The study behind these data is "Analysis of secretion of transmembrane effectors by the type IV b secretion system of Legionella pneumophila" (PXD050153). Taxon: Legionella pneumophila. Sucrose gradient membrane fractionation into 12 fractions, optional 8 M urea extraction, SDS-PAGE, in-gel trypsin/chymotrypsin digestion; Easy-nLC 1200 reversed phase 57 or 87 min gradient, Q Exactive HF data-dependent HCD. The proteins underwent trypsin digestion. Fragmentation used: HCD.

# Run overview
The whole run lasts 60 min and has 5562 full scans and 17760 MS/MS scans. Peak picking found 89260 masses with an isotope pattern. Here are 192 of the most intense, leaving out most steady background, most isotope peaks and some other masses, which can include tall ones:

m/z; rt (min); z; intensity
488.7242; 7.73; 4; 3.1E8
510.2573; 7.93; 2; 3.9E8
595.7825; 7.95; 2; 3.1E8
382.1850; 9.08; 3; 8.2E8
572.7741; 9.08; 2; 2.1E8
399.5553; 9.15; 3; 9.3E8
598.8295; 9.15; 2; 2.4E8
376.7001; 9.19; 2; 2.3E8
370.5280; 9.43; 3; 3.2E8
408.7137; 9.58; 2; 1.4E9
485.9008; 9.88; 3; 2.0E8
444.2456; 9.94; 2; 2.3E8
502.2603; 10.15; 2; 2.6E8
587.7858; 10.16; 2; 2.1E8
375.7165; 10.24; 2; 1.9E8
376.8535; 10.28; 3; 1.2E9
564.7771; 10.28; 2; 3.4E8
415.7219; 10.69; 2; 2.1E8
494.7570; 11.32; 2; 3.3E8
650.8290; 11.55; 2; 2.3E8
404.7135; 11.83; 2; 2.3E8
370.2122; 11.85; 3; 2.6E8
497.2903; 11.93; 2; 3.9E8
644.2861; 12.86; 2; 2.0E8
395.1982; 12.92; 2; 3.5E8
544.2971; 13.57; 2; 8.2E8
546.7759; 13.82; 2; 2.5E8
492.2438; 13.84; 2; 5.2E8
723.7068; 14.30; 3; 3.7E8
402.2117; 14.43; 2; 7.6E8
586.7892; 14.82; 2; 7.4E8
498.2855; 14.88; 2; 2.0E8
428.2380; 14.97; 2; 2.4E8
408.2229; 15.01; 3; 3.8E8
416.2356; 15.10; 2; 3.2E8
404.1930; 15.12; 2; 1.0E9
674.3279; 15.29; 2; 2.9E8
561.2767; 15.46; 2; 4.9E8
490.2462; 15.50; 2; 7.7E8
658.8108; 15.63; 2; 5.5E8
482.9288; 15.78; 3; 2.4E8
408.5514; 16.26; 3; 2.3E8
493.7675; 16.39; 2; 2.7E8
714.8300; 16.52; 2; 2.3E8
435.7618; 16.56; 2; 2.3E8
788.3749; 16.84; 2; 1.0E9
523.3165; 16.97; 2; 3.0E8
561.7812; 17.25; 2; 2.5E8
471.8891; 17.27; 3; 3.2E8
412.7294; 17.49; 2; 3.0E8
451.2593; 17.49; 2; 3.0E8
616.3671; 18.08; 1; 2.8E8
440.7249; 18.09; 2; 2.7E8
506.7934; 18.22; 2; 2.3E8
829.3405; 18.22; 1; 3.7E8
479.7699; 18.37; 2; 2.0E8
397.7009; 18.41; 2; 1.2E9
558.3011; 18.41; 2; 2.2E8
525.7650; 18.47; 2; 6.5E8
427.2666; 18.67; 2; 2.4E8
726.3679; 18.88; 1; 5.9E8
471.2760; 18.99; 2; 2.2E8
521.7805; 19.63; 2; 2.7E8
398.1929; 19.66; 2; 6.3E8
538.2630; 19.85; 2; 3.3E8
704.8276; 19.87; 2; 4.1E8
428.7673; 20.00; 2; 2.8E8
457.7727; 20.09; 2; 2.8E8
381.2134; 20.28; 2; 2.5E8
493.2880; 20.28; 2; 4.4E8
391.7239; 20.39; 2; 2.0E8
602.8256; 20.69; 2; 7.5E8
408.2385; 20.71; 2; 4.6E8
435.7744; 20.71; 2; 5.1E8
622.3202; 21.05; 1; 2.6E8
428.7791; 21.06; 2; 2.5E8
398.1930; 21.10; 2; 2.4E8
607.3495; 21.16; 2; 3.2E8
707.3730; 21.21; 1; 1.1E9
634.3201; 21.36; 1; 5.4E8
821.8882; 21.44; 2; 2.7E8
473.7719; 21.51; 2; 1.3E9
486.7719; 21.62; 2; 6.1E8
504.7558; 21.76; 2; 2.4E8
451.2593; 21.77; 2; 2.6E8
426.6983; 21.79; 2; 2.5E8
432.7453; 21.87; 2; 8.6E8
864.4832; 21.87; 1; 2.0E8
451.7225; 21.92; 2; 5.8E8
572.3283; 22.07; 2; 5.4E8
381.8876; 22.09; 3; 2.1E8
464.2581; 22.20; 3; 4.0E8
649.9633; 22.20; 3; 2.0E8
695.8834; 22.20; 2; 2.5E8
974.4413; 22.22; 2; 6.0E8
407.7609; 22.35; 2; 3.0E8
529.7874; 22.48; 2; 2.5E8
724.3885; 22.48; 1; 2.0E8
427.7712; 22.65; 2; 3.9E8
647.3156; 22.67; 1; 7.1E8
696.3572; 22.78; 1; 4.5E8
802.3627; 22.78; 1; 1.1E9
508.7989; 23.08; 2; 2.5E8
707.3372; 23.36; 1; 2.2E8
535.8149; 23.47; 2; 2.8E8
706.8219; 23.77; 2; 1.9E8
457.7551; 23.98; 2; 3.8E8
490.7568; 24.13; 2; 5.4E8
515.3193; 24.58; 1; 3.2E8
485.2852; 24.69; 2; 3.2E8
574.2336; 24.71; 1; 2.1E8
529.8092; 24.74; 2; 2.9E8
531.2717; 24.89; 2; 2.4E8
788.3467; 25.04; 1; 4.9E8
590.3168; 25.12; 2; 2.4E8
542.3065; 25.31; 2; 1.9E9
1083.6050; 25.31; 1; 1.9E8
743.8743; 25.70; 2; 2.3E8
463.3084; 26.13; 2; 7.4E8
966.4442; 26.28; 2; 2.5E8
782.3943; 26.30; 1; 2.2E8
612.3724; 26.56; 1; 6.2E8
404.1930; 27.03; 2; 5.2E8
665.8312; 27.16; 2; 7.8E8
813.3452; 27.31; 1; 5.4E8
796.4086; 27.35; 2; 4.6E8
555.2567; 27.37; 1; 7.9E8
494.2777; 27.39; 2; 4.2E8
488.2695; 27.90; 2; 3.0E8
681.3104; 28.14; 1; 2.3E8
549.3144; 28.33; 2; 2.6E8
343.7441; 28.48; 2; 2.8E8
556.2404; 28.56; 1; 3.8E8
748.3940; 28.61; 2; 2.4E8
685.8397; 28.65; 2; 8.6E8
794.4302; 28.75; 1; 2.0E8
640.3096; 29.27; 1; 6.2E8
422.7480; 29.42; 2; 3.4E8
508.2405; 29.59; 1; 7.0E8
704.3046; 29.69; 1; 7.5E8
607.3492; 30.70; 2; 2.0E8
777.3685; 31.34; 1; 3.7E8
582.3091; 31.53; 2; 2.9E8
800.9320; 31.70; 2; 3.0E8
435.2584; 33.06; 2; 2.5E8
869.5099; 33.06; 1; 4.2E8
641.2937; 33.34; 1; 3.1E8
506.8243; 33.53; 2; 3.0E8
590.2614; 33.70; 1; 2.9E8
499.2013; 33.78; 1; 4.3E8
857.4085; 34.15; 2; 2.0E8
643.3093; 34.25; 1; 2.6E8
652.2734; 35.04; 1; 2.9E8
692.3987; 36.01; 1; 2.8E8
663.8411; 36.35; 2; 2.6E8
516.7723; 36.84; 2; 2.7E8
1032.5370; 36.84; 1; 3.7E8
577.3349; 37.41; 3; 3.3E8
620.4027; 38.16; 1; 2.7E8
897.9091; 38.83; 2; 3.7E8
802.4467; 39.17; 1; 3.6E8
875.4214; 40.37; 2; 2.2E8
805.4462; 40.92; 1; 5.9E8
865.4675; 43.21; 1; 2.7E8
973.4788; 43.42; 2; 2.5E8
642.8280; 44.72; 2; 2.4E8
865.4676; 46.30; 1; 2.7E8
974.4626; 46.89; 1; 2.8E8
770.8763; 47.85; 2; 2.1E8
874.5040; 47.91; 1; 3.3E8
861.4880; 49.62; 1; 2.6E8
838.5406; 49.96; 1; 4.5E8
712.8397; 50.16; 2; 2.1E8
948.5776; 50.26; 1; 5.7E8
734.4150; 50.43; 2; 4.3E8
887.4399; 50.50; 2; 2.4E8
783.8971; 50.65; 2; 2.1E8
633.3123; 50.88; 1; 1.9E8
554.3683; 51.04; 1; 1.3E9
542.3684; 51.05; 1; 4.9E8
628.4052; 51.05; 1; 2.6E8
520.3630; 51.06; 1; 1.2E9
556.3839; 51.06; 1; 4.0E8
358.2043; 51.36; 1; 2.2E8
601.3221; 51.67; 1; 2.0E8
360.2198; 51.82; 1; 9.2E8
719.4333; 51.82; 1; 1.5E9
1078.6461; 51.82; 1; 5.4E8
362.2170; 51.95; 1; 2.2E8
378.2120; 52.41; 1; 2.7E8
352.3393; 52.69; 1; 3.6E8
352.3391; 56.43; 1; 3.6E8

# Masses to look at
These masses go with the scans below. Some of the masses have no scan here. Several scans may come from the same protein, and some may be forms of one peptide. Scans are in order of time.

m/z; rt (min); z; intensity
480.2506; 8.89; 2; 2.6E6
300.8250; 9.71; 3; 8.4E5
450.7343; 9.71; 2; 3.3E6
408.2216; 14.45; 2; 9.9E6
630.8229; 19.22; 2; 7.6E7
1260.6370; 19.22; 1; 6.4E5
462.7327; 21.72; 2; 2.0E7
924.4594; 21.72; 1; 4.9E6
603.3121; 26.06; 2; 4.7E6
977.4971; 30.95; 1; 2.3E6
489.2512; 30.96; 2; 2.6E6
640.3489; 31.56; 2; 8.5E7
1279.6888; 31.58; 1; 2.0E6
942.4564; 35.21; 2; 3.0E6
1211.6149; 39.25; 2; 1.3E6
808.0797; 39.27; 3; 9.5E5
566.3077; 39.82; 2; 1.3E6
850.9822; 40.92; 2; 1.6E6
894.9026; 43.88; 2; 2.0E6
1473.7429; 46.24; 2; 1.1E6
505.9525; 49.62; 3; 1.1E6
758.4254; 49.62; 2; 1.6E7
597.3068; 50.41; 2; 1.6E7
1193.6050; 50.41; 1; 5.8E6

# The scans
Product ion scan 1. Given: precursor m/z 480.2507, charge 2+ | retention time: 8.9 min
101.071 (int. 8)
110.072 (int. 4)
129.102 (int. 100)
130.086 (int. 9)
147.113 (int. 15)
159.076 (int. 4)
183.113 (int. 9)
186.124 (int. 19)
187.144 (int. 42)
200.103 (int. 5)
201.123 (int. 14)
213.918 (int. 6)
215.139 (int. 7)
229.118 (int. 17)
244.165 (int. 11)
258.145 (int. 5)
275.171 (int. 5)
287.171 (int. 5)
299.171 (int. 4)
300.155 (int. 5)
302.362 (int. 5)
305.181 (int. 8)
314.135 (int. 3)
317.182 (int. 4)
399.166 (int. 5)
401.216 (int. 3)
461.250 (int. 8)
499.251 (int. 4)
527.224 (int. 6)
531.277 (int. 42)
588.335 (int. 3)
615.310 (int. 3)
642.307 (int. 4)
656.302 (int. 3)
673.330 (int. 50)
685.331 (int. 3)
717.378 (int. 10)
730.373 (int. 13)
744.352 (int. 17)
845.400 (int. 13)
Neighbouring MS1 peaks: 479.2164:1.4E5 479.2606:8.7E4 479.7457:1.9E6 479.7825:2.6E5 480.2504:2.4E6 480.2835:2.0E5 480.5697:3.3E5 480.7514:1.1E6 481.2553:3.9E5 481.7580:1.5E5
Peptide call: TGKPDWQK
Estimated probability: 99%
From: Acyl-coenzyme A dehydrogenase (JBJ86_06495, A0AAN5T0Y3)
Ion assignments: 101.071 is Imm-Q, 129.102 is y1-H2O, 130.086 is y1-NH3, 147.113 is y1, 159.076 is b2, 258.145 is y2-NH3, 275.171 is y2, 287.171 is b3, 399.166 is int. PDW, 401.216 is y6^2+, 461.250 is y3, 499.251 is b5, 527.224 is int. PDWQ, 656.302 is y5-NH3, 673.330 is y5, 685.331 is b6

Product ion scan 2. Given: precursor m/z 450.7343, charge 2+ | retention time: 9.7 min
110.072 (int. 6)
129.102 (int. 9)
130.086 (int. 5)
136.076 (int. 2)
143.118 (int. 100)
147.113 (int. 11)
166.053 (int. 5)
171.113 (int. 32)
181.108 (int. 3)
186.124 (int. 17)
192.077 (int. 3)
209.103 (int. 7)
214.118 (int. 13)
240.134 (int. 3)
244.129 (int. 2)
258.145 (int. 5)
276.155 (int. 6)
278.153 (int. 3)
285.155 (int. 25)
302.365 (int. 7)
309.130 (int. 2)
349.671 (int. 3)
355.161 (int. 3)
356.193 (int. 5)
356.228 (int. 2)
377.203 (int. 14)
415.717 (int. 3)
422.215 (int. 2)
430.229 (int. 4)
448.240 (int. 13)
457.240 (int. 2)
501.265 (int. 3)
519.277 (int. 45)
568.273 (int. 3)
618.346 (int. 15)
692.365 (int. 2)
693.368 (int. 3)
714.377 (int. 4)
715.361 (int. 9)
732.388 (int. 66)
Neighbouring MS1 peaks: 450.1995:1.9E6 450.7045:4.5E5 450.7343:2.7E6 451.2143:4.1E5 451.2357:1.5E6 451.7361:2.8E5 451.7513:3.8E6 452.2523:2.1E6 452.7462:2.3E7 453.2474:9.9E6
Peptide call: AHSDIVMK
Estimated probability: 90%
From: Acyl-coenzyme A dehydrogenase (JBJ86_06495, A0AAN5T0Y3)
Ion assignments: 110.072 is Imm-H, 129.102 is y1-H2O, 130.086 is y1-NH3, 147.113 is y1, 181.108 is a2, 209.103 is b2, 278.153 is y2, 692.365 is y6

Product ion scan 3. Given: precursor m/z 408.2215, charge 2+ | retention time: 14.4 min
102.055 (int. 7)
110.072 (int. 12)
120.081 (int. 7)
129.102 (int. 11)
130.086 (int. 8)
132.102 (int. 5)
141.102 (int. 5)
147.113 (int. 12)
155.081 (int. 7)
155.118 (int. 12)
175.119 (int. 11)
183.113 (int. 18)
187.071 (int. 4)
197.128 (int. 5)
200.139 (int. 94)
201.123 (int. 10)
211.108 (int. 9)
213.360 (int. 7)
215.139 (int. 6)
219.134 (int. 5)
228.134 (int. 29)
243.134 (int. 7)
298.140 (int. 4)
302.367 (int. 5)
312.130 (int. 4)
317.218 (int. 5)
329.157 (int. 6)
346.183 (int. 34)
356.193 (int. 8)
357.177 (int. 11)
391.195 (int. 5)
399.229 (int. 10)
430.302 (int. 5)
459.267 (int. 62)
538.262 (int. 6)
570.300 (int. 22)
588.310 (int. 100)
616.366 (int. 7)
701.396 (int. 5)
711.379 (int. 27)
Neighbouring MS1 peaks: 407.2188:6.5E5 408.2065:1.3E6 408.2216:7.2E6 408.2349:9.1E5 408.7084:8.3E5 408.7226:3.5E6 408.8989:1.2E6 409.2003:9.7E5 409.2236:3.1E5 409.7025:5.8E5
Peptide call: NLEIGNR
Estimated probability: 99%
From: Acyl-coenzyme A dehydrogenase (JBJ86_06495, A0AAN5T0Y3)
Ion assignments: 102.055 is Imm-E, 175.119 is y1, 200.139 is a2, 211.108 is b2-NH3, 215.139 is int. LE-CO, 228.134 is b2, 243.134 is int. LE, 329.157 is y3-NH3, 346.183 is y3, 357.177 is b3, 459.267 is y4, 570.300 is y5-H2O, 588.310 is y5, 701.396 is y6

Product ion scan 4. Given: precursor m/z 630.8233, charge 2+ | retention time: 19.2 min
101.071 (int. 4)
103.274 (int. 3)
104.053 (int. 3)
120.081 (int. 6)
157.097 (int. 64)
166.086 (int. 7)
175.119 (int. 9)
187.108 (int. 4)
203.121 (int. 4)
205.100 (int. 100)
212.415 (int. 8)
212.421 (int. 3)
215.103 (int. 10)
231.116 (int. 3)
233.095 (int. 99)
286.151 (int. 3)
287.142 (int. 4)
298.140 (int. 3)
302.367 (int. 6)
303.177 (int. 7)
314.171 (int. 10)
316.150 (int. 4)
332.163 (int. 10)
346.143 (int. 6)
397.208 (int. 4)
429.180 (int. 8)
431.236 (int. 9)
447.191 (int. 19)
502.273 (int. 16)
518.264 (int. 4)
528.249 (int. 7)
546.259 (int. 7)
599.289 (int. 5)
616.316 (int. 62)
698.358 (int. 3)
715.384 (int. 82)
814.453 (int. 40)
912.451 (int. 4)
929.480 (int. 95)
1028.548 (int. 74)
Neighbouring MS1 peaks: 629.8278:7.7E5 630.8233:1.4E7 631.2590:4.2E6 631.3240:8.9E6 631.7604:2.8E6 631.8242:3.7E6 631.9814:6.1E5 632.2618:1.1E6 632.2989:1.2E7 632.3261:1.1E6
Peptide call: TMVDVVNAQQR
Estimated probability: 99%
From: Outer membrane protein TolC (lpg0699, Q5ZXN2)
Ion assignments: 101.071 is Imm-Q, 104.053 is Imm-M, 175.119 is y1, 187.108 is int. VD-CO, 203.121 is int. MV-CO, 205.100 is a2, 215.103 is int. VD, 231.116 is int. MV, 233.095 is b2, 286.151 is y2-NH3, 303.177 is y2, 314.171 is int. VDV, 332.163 is b3, 346.143 is int. MVD, 429.180 is b4-H2O, 431.236 is y3, 447.191 is b4, 502.273 is y4, 518.264 is a5, 528.249 is b5-H2O, 546.259 is b5, 599.289 is y5-NH3, 616.316 is y5, 698.358 is y6-NH3, 715.384 is y6, 814.453 is y7, 912.451 is y8-NH3, 929.480 is y8, 1028.548 is y9

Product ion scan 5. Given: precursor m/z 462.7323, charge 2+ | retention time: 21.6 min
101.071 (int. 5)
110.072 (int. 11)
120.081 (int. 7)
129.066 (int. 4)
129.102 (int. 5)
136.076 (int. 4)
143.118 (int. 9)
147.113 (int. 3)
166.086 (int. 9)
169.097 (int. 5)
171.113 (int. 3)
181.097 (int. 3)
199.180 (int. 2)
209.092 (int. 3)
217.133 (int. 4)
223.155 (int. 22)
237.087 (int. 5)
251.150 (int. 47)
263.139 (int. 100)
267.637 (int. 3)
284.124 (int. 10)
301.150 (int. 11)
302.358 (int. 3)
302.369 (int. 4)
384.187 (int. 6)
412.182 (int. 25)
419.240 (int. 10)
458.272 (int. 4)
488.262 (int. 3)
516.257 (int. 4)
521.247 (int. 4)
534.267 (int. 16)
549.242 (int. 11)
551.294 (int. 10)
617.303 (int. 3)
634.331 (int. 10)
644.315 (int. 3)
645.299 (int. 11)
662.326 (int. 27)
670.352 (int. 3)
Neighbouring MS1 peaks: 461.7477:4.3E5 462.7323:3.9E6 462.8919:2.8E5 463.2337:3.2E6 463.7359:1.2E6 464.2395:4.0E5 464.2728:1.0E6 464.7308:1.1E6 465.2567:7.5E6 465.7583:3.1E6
Peptide call: HLPADQPF
Estimated probability: 99%
From: Acyl-coenzyme A dehydrogenase (JBJ86_06495, A0AAN5T0Y3)
Ion assignments: 101.071 is Imm-Q, 110.072 is Imm-H, 120.081 is Imm-F, 166.086 is y1, 169.097 is int. PA, 223.155 is a2, 251.150 is b2, 263.139 is y2, 267.637 is b5^2+, 284.124 is int. PAD, 412.182 is int. PADQ, 419.240 is b4, 516.257 is b5-H2O, 534.267 is b5, 634.331 is a6, 644.315 is b6-H2O, 645.299 is b6-NH3, 662.326 is b6

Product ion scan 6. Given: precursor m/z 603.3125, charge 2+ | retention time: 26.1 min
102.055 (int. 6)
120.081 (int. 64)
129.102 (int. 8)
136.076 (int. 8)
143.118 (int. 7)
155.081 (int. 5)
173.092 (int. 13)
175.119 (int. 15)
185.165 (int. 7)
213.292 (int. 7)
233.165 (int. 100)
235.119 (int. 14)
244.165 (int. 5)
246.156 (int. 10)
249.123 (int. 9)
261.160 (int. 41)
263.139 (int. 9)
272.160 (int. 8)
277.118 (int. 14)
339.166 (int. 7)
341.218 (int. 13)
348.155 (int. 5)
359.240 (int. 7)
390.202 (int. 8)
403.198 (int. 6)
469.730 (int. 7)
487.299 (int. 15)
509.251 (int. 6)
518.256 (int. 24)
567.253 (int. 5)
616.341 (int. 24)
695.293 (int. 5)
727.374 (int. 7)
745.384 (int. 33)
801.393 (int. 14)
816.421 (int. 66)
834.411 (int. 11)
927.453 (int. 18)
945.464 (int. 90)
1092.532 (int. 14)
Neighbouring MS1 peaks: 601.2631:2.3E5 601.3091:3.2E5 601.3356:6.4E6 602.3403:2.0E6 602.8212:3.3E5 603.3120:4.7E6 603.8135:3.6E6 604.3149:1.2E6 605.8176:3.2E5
Peptide call: LFEAQ(+0.98)EQLAR
Estimated probability: 99%
From: Outer membrane protein TolC (lpg0699, Q5ZXN2)
Ion assignments: 102.055 is Imm-E, 120.081 is Imm-F, 175.119 is y1, 233.165 is a2, 246.156 is y2, 249.123 is int. FE-CO, 261.160 is b2, 277.118 is int. FE, 348.155 is int. FEA, 359.240 is y3, 390.202 is b3, 487.299 is y4, 616.341 is y5, 727.374 is y6-H2O, 745.384 is y6, 816.421 is y7, 927.453 is y8-H2O, 945.464 is y8, 1092.532 is y9

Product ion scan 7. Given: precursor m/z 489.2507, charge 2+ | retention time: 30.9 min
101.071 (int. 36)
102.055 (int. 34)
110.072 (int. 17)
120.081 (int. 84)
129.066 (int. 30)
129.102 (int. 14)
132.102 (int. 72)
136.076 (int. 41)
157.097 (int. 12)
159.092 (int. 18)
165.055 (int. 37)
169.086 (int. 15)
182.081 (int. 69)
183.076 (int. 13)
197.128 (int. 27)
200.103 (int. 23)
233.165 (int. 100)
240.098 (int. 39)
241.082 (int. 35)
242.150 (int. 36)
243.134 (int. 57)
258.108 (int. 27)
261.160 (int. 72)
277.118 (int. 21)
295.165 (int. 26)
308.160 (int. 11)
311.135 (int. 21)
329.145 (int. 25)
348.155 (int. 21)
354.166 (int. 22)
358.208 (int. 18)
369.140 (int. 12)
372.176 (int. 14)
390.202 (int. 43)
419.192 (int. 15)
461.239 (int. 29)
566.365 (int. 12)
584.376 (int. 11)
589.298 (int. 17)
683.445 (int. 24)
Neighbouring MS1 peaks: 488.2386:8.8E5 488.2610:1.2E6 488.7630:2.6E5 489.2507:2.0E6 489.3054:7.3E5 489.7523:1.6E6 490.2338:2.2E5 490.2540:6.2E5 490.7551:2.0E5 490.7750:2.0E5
Peptide call: LFEAQEQL
Estimated probability: 98%
From: Outer membrane protein TolC (lpg0699, Q5ZXN2)
Ion assignments: 101.071 is Imm-Q, 102.055 is Imm-E, 120.081 is Imm-F, 132.102 is y1, 233.165 is a2, 242.150 is y2-H2O, 243.134 is y2-NH3, 261.160 is b2, 311.135 is int. EAQ-H2O, 329.145 is int. EAQ, 348.155 is int. FEA, 372.176 is y3-NH3, 390.202 is b3, 461.239 is b4, 589.298 is b5

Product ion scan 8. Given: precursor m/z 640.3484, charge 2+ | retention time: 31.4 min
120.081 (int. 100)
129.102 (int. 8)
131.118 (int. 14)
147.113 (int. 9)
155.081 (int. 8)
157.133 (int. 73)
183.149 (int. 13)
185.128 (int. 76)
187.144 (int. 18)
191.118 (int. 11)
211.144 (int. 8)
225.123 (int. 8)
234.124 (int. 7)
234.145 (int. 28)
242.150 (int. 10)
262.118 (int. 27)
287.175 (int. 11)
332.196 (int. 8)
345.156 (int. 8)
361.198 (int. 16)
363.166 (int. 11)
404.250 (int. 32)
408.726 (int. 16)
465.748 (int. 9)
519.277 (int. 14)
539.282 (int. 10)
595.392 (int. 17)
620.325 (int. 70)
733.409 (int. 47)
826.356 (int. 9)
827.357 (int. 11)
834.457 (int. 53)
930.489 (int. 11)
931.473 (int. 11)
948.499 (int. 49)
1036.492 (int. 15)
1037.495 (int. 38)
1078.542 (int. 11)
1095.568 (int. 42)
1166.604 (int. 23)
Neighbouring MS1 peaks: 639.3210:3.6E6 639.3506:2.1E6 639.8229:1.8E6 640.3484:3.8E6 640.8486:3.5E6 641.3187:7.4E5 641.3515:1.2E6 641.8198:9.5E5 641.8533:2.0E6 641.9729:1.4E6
Peptide call: IAFNTITDGISK
Estimated probability: 99%
From: Outer membrane protein TolC (lpg0699, Q5ZXN2)
Ion assignments: 120.081 is Imm-F, 129.102 is y1-H2O, 147.113 is y1, 157.133 is a2, 185.128 is b2, 234.124 is int. FN-CO, 234.145 is y2, 262.118 is int. FN, 332.196 is b3, 345.156 is int. FNT-H2O, 363.166 is int. FNT, 404.250 is y4, 408.726 is y8-H2O^2+, 465.748 is y9-H2O^2+, 519.277 is y5, 539.282 is y10-H2O^2+, 620.325 is y6, 733.409 is y7, 834.457 is y8, 930.489 is y9-H2O, 931.473 is y9-NH3, 948.499 is y9, 1078.542 is y10-NH3, 1095.568 is y10, 1166.604 is y11

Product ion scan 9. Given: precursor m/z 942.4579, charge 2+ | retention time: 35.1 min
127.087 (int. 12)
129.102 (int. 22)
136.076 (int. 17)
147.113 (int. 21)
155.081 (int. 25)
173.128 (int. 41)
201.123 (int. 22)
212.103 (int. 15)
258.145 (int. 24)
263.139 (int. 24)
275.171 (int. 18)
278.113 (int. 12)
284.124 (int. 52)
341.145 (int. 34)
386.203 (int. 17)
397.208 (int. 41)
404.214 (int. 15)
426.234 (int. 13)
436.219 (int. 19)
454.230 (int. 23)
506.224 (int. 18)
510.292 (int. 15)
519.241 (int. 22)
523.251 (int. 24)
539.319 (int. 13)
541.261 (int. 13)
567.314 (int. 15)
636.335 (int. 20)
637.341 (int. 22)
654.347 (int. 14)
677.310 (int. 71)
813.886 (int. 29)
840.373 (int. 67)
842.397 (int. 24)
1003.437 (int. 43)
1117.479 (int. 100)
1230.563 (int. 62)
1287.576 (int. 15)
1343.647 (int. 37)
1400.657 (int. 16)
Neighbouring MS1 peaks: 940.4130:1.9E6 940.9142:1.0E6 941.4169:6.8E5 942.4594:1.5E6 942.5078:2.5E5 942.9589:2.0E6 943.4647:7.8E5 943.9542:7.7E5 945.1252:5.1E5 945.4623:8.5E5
Peptide call: SLGPGELINYYGTDEQK
Estimated probability: 99%
From: Acyl-coenzyme A dehydrogenase (JBJ86_06495, A0AAN5T0Y3)
Ion assignments: 127.087 is int. GP-CO, 129.102 is y1-H2O, 136.076 is Imm-Y, 147.113 is y1, 155.081 is int. GP, 173.128 is a2, 201.123 is b2, 212.103 is int. GPG, 258.145 is b3, 275.171 is y2, 278.113 is int. NY, 284.124 is int. PGE, 341.145 is int. GPGE, 386.203 is y3-H2O, 397.208 is int. PGEL, 404.214 is y3, 510.292 is int. PGELI, 519.241 is y4, 523.251 is b6-H2O, 541.261 is b6, 636.335 is b7-H2O, 654.347 is b7, 677.310 is y6, 813.886 is y14^2+, 840.373 is y7, 842.397 is y15^2+, 1003.437 is y8, 1117.479 is y9, 1230.563 is y10, 1343.647 is y11

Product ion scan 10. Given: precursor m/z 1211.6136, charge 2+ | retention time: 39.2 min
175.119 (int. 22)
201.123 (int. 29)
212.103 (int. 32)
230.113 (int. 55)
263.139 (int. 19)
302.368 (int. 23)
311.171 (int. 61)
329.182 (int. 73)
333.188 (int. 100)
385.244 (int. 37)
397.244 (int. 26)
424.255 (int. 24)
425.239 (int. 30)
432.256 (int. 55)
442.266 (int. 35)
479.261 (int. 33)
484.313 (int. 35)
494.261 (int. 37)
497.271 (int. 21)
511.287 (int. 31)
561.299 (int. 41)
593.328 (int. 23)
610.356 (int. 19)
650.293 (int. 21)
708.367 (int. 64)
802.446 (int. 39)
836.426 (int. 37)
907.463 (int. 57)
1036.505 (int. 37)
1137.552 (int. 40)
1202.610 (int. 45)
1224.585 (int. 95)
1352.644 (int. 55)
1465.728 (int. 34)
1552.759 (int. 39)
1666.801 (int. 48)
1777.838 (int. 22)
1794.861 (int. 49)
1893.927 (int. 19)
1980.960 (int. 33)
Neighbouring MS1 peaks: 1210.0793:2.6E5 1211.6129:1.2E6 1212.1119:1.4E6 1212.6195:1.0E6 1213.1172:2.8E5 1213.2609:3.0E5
Peptide call: QTVISVQNSLQSTEAQFEVGTR
Estimated probability: 99%
From: Outer membrane protein TolC (lpg0699, Q5ZXN2)
Ion assignments: 175.119 is y1, 201.123 is int. TV, 212.103 is b2-H2O, 230.113 is b2, 311.171 is b3-H2O, 329.182 is b3, 333.188 is y3, 424.255 is b4-H2O, 425.239 is b4-NH3, 432.256 is y4, 442.266 is b4, 511.287 is b5-H2O, 561.299 is y5, 610.356 is b6-H2O, 708.367 is y6, 836.426 is y7, 907.463 is y8, 1036.505 is y9, 1137.552 is y10, 1202.610 is precursor-H2O^2+, 1224.585 is y11, 1352.644 is y12, 1465.728 is y13, 1552.759 is y14, 1666.801 is y15, 1777.838 is y16-NH3, 1794.861 is y16, 1893.927 is y17, 1980.960 is y18

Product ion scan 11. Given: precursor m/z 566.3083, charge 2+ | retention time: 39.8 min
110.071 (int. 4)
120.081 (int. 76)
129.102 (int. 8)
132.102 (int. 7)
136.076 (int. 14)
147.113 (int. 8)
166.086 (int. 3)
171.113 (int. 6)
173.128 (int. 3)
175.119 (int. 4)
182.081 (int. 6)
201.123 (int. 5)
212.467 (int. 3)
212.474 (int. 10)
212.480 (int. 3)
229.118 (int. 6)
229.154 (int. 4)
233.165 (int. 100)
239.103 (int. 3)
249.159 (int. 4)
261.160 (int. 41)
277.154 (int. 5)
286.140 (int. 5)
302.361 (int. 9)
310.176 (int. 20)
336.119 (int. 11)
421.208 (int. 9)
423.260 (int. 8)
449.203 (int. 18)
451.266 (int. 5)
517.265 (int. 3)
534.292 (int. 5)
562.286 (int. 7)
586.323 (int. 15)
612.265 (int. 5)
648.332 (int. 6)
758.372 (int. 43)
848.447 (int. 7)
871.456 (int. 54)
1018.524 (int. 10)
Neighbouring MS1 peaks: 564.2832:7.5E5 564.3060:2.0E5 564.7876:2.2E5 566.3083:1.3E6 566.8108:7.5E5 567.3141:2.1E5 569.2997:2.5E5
Peptide call: LFIGDYLYK
Estimated probability: 98%
From: Acyl-coenzyme A dehydrogenase (JBJ86_06495, A0AAN5T0Y3)
Ion assignments: 120.081 is Imm-F, 129.102 is y1-H2O, 136.076 is Imm-Y, 147.113 is y1, 171.113 is int. IG, 233.165 is a2, 249.159 is int. YL-CO, 261.160 is b2, 277.154 is int. YL, 286.140 is int. IGD, 310.176 is y2, 336.119 is int. GDY, 423.260 is y3, 449.203 is int. IGDY, 586.323 is y4, 758.372 is y6, 871.456 is y7, 1018.524 is y8

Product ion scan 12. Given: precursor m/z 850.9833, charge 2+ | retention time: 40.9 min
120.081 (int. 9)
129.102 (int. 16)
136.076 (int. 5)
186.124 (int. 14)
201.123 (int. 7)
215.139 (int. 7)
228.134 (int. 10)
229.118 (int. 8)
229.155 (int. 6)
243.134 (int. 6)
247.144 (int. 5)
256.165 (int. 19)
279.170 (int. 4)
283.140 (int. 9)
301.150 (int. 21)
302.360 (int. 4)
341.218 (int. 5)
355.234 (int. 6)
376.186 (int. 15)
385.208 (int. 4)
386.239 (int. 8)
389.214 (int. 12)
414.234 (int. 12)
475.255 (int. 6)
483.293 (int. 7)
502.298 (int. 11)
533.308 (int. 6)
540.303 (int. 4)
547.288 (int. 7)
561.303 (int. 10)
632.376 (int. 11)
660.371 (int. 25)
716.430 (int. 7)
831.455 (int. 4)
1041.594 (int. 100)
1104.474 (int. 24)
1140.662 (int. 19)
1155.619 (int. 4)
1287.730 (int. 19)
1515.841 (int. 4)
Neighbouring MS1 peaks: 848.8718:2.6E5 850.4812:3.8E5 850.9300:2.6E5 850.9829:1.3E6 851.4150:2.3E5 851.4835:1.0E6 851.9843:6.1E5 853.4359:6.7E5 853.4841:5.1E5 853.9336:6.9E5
Peptide call: GKDIFVPIDTIIGGQK
Estimated probability: 99%
From: Acyl-coenzyme A dehydrogenase (JBJ86_06495, A0AAN5T0Y3)
Ion assignments: 120.081 is Imm-F, 129.102 is y1-H2O, 186.124 is b2, 201.123 is int. DI-CO, 215.139 is int. TI, 228.134 is int. IGG, 229.118 is int. DI, 247.144 is int. FV, 283.140 is b3-H2O, 301.150 is b3, 341.218 is int. IIGG, 376.186 is int. DIF, 386.239 is a4, 389.214 is y4, 414.234 is b4, 475.255 is int. DIFV, 502.298 is y5, 533.308 is a5, 540.303 is int. PIDTI, 561.303 is b5, 632.376 is a6, 660.371 is b6, 716.430 is y7, 831.455 is y8, 1041.594 is y10, 1140.662 is y11, 1287.730 is y12, 1515.841 is y14

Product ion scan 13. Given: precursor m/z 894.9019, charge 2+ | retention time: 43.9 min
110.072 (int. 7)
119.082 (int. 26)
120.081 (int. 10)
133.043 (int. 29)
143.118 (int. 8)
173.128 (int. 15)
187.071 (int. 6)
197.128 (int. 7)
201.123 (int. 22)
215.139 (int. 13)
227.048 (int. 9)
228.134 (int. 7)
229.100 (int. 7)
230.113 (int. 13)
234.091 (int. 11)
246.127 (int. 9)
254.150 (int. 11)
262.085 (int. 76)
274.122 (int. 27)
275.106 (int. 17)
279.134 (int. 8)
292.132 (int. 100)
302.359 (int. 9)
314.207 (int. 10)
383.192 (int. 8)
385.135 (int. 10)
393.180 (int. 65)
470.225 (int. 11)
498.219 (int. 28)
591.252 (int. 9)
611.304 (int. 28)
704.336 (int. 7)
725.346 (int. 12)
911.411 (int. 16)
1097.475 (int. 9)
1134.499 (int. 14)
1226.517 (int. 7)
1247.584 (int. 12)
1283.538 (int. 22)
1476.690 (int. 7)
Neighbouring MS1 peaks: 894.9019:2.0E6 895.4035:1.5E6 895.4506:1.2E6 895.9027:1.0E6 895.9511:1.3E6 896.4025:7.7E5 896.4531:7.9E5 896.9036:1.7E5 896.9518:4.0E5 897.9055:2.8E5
Peptide call: DPDGLLNGEGEEGITC(+57.02)L
Estimated probability: 99%
From: Acyl-coenzyme A dehydrogenase (JBJ86_06495, A0AAN5T0Y3)
Ion assignments: 133.043 is Imm-C(cam), 187.071 is int. GE, 197.128 is int. IT-H2O, 215.139 is int. IT, 228.134 is int. LN, 234.091 is int. TC(+57.02)-CO, 262.085 is int. TC(+57.02), 274.122 is y2-H2O, 292.132 is y2, 383.192 is int. PDGL, 385.135 is b4, 393.180 is y3, 470.225 is a5, 498.219 is b5, 611.304 is b6, 725.346 is b7, 911.411 is b9, 1097.475 is b11, 1226.517 is b12, 1283.538 is b13

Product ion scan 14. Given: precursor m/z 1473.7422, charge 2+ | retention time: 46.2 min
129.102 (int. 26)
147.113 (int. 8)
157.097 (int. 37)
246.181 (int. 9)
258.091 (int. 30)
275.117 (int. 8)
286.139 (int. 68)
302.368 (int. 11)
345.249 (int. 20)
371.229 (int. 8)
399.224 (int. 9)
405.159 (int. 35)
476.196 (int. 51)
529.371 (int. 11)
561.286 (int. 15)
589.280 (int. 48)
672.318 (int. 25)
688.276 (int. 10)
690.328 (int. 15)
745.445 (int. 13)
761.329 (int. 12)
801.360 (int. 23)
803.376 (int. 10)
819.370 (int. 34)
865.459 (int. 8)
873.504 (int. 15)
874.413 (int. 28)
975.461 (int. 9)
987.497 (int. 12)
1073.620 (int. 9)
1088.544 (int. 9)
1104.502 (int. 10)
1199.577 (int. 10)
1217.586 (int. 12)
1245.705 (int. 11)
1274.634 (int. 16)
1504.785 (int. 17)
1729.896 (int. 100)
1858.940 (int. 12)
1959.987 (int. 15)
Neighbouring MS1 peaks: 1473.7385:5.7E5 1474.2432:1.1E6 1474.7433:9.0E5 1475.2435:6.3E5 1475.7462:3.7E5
Peptide call: GVEIPC(+57.02)FALTEPGAGSDATSIQSEAIVVK
Estimated probability: 99%
From: Acyl-coenzyme A dehydrogenase (JBJ86_06495, A0AAN5T0Y3)
Ion assignments: 129.102 is a2, 147.113 is y1, 157.097 is b2, 246.181 is y2, 258.091 is int. PC(+57.02), 286.139 is b3, 345.249 is y3, 371.229 is a4, 399.224 is b4, 405.159 is int. PC(+57.02)F, 476.196 is int. PC(+57.02)FA, 529.371 is y5, 589.280 is int. PC(+57.02)FAL, 690.328 is int. PC(+57.02)FALT, 745.445 is y7, 803.376 is b7, 865.459 is y18^2+, 873.504 is y8, 874.413 is b8, 987.497 is b9, 1073.620 is y10, 1088.544 is b10, 1199.577 is b11-H2O, 1217.586 is b11, 1245.705 is y12, 1274.634 is y25^2+, 1504.785 is y15, 1729.896 is y18, 1858.940 is y19, 1959.987 is y20

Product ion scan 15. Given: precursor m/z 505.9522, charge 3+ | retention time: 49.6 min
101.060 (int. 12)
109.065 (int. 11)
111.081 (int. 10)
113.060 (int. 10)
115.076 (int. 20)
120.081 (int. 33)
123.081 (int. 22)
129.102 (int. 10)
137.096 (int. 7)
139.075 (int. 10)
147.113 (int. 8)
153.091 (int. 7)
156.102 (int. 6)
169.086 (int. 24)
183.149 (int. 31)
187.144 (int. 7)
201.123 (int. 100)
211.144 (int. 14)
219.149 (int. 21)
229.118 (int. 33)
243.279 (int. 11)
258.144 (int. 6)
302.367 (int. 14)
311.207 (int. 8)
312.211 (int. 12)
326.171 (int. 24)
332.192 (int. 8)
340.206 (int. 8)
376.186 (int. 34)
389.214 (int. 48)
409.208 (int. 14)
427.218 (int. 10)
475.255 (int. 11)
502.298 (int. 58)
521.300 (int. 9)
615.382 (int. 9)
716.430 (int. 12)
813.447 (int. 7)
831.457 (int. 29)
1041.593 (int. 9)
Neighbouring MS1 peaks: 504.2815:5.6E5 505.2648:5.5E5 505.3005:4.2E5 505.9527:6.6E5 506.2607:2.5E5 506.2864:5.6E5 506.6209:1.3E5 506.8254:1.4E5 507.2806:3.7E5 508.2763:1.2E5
Relative to scan 12, this peptide measures about 185.12 Da lighter. The peaks in common include that scan's y4, y5, y7, y8 and y10. Moved by the same mass: scan 12's b4 to 229.118 (b2 here), b5 to 376.186 (b3 here), b6 to 475.255 (b4 here).
Peptide call: DIFVPIDTIIGGQK
Estimated probability: 99%
From: Acyl-coenzyme A dehydrogenase (JBJ86_06495, A0AAN5T0Y3)
Ion assignments: 120.081 is Imm-F, 129.102 is y1-H2O, 147.113 is y1, 183.149 is int. PI-CO, 201.123 is a2, 211.144 is int. PI, 229.118 is b2, 258.144 is y2-NH3, 326.171 is int. PID, 332.192 is y3, 376.186 is b3, 389.214 is y4, 427.218 is int. PIDT, 475.255 is b4, 502.298 is y5, 521.300 is y10^2+, 615.382 is y6, 716.430 is y7, 813.447 is y8-H2O, 831.457 is y8, 1041.593 is y10

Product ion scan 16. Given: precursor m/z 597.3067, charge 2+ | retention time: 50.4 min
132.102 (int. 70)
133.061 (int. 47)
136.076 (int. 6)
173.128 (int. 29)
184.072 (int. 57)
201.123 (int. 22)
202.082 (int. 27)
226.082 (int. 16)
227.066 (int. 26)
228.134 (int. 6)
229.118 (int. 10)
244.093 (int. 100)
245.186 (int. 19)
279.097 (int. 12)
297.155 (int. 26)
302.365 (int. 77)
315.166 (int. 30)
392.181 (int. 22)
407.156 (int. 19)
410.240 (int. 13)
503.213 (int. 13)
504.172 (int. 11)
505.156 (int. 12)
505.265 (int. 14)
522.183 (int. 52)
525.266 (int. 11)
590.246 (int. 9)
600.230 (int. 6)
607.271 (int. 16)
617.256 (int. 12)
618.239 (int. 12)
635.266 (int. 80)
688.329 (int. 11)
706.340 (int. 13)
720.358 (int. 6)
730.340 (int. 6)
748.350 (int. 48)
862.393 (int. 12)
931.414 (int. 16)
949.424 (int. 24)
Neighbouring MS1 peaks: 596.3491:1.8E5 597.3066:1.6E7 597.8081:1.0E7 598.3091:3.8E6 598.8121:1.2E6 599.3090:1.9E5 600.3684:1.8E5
Peptide call: DQYDLINSIL
Estimated probability: 99%
From: Outer membrane protein TolC (lpg0699, Q5ZXN2)
Ion assignments: 132.102 is y1, 136.076 is Imm-Y, 173.128 is int. SI-CO, 184.072 is int. NS-H2O, 201.123 is int. SI, 202.082 is int. NS, 226.082 is b2-H2O, 227.066 is b2-NH3, 228.134 is int. IN, 229.118 is int. DL, 244.093 is b2, 245.186 is y2, 279.097 is int. YD, 297.155 is int. INS-H2O, 315.166 is int. INS, 392.181 is int. YDL, 407.156 is b3, 504.172 is b4-H2O, 505.156 is b4-NH3, 505.265 is int. YDLI, 522.183 is b4, 607.271 is a5, 617.256 is b5-H2O, 618.239 is b5-NH3, 635.266 is b5, 720.358 is a6, 730.340 is b6-H2O, 748.350 is b6, 862.393 is b7, 931.414 is b8-H2O, 949.424 is b8

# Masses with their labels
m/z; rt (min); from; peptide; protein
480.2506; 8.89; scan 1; TGKPDWQK; Acyl-coenzyme A dehydrogenase (A0AAN5T0Y3)
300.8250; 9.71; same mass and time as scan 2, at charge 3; AHSDIVMK; Acyl-coenzyme A dehydrogenase (A0AAN5T0Y3)
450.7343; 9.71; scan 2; AHSDIVMK; Acyl-coenzyme A dehydrogenase (A0AAN5T0Y3)
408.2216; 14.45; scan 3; NLEIGNR; Acyl-coenzyme A dehydrogenase (A0AAN5T0Y3)
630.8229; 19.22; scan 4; TMVDVVNAQQR; Outer membrane protein TolC (Q5ZXN2)
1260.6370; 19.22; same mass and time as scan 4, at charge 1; TMVDVVNAQQR; Outer membrane protein TolC (Q5ZXN2)
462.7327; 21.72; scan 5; HLPADQPF; Acyl-coenzyme A dehydrogenase (A0AAN5T0Y3)
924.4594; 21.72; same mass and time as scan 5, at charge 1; HLPADQPF; Acyl-coenzyme A dehydrogenase (A0AAN5T0Y3)
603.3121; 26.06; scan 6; LFEAQ(+0.98)EQLAR; Outer membrane protein TolC (Q5ZXN2)
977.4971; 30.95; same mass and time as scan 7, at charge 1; LFEAQEQL; Outer membrane protein TolC (Q5ZXN2)
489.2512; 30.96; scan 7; LFEAQEQL; Outer membrane protein TolC (Q5ZXN2)
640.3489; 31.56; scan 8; IAFNTITDGISK; Outer membrane protein TolC (Q5ZXN2)
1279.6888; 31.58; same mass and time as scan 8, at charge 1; IAFNTITDGISK; Outer membrane protein TolC (Q5ZXN2)
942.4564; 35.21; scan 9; SLGPGELINYYGTDEQK; Acyl-coenzyme A dehydrogenase (A0AAN5T0Y3)
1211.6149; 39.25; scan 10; QTVISVQNSLQSTEAQFEVGTR; Outer membrane protein TolC (Q5ZXN2)
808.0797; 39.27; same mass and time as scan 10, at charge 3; QTVISVQNSLQSTEAQFEVGTR; Outer membrane protein TolC (Q5ZXN2)
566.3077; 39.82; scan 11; LFIGDYLYK; Acyl-coenzyme A dehydrogenase (A0AAN5T0Y3)
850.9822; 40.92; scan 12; GKDIFVPIDTIIGGQK; Acyl-coenzyme A dehydrogenase (A0AAN5T0Y3)
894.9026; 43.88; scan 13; DPDGLLNGEGEEGITC(+57.02)L; Acyl-coenzyme A dehydrogenase (A0AAN5T0Y3)
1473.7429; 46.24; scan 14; GVEIPC(+57.02)FALTEPGAGSDATSIQSEAIVVK; Acyl-coenzyme A dehydrogenase (A0AAN5T0Y3)
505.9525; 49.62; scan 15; DIFVPIDTIIGGQK; Acyl-coenzyme A dehydrogenase (A0AAN5T0Y3)
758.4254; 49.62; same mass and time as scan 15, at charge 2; DIFVPIDTIIGGQK; Acyl-coenzyme A dehydrogenase (A0AAN5T0Y3)
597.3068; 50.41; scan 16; DQYDLINSIL; Outer membrane protein TolC (Q5ZXN2)
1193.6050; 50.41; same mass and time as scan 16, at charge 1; DQYDLINSIL; Outer membrane protein TolC (Q5ZXN2)

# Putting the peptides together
- Scans 1, 2, 3, 5, 9, 11, 12, 13, 14 and 15: 10 peptides of Acyl-coenzyme A dehydrogenase (JBJ86_06495, A0AAN5T0Y3). These scans cover residues 69-77, 107-114, 183-190, 207-223, 233-261, 298-314, 322-336 and 343-358 of its 812 residues.
- Scans 4, 6, 7, 8, 10 and 16: 6 peptides of Outer membrane protein TolC (lpg0699, Q5ZXN2). These scans cover residues 348-359 and 365-417 of its 455 residues.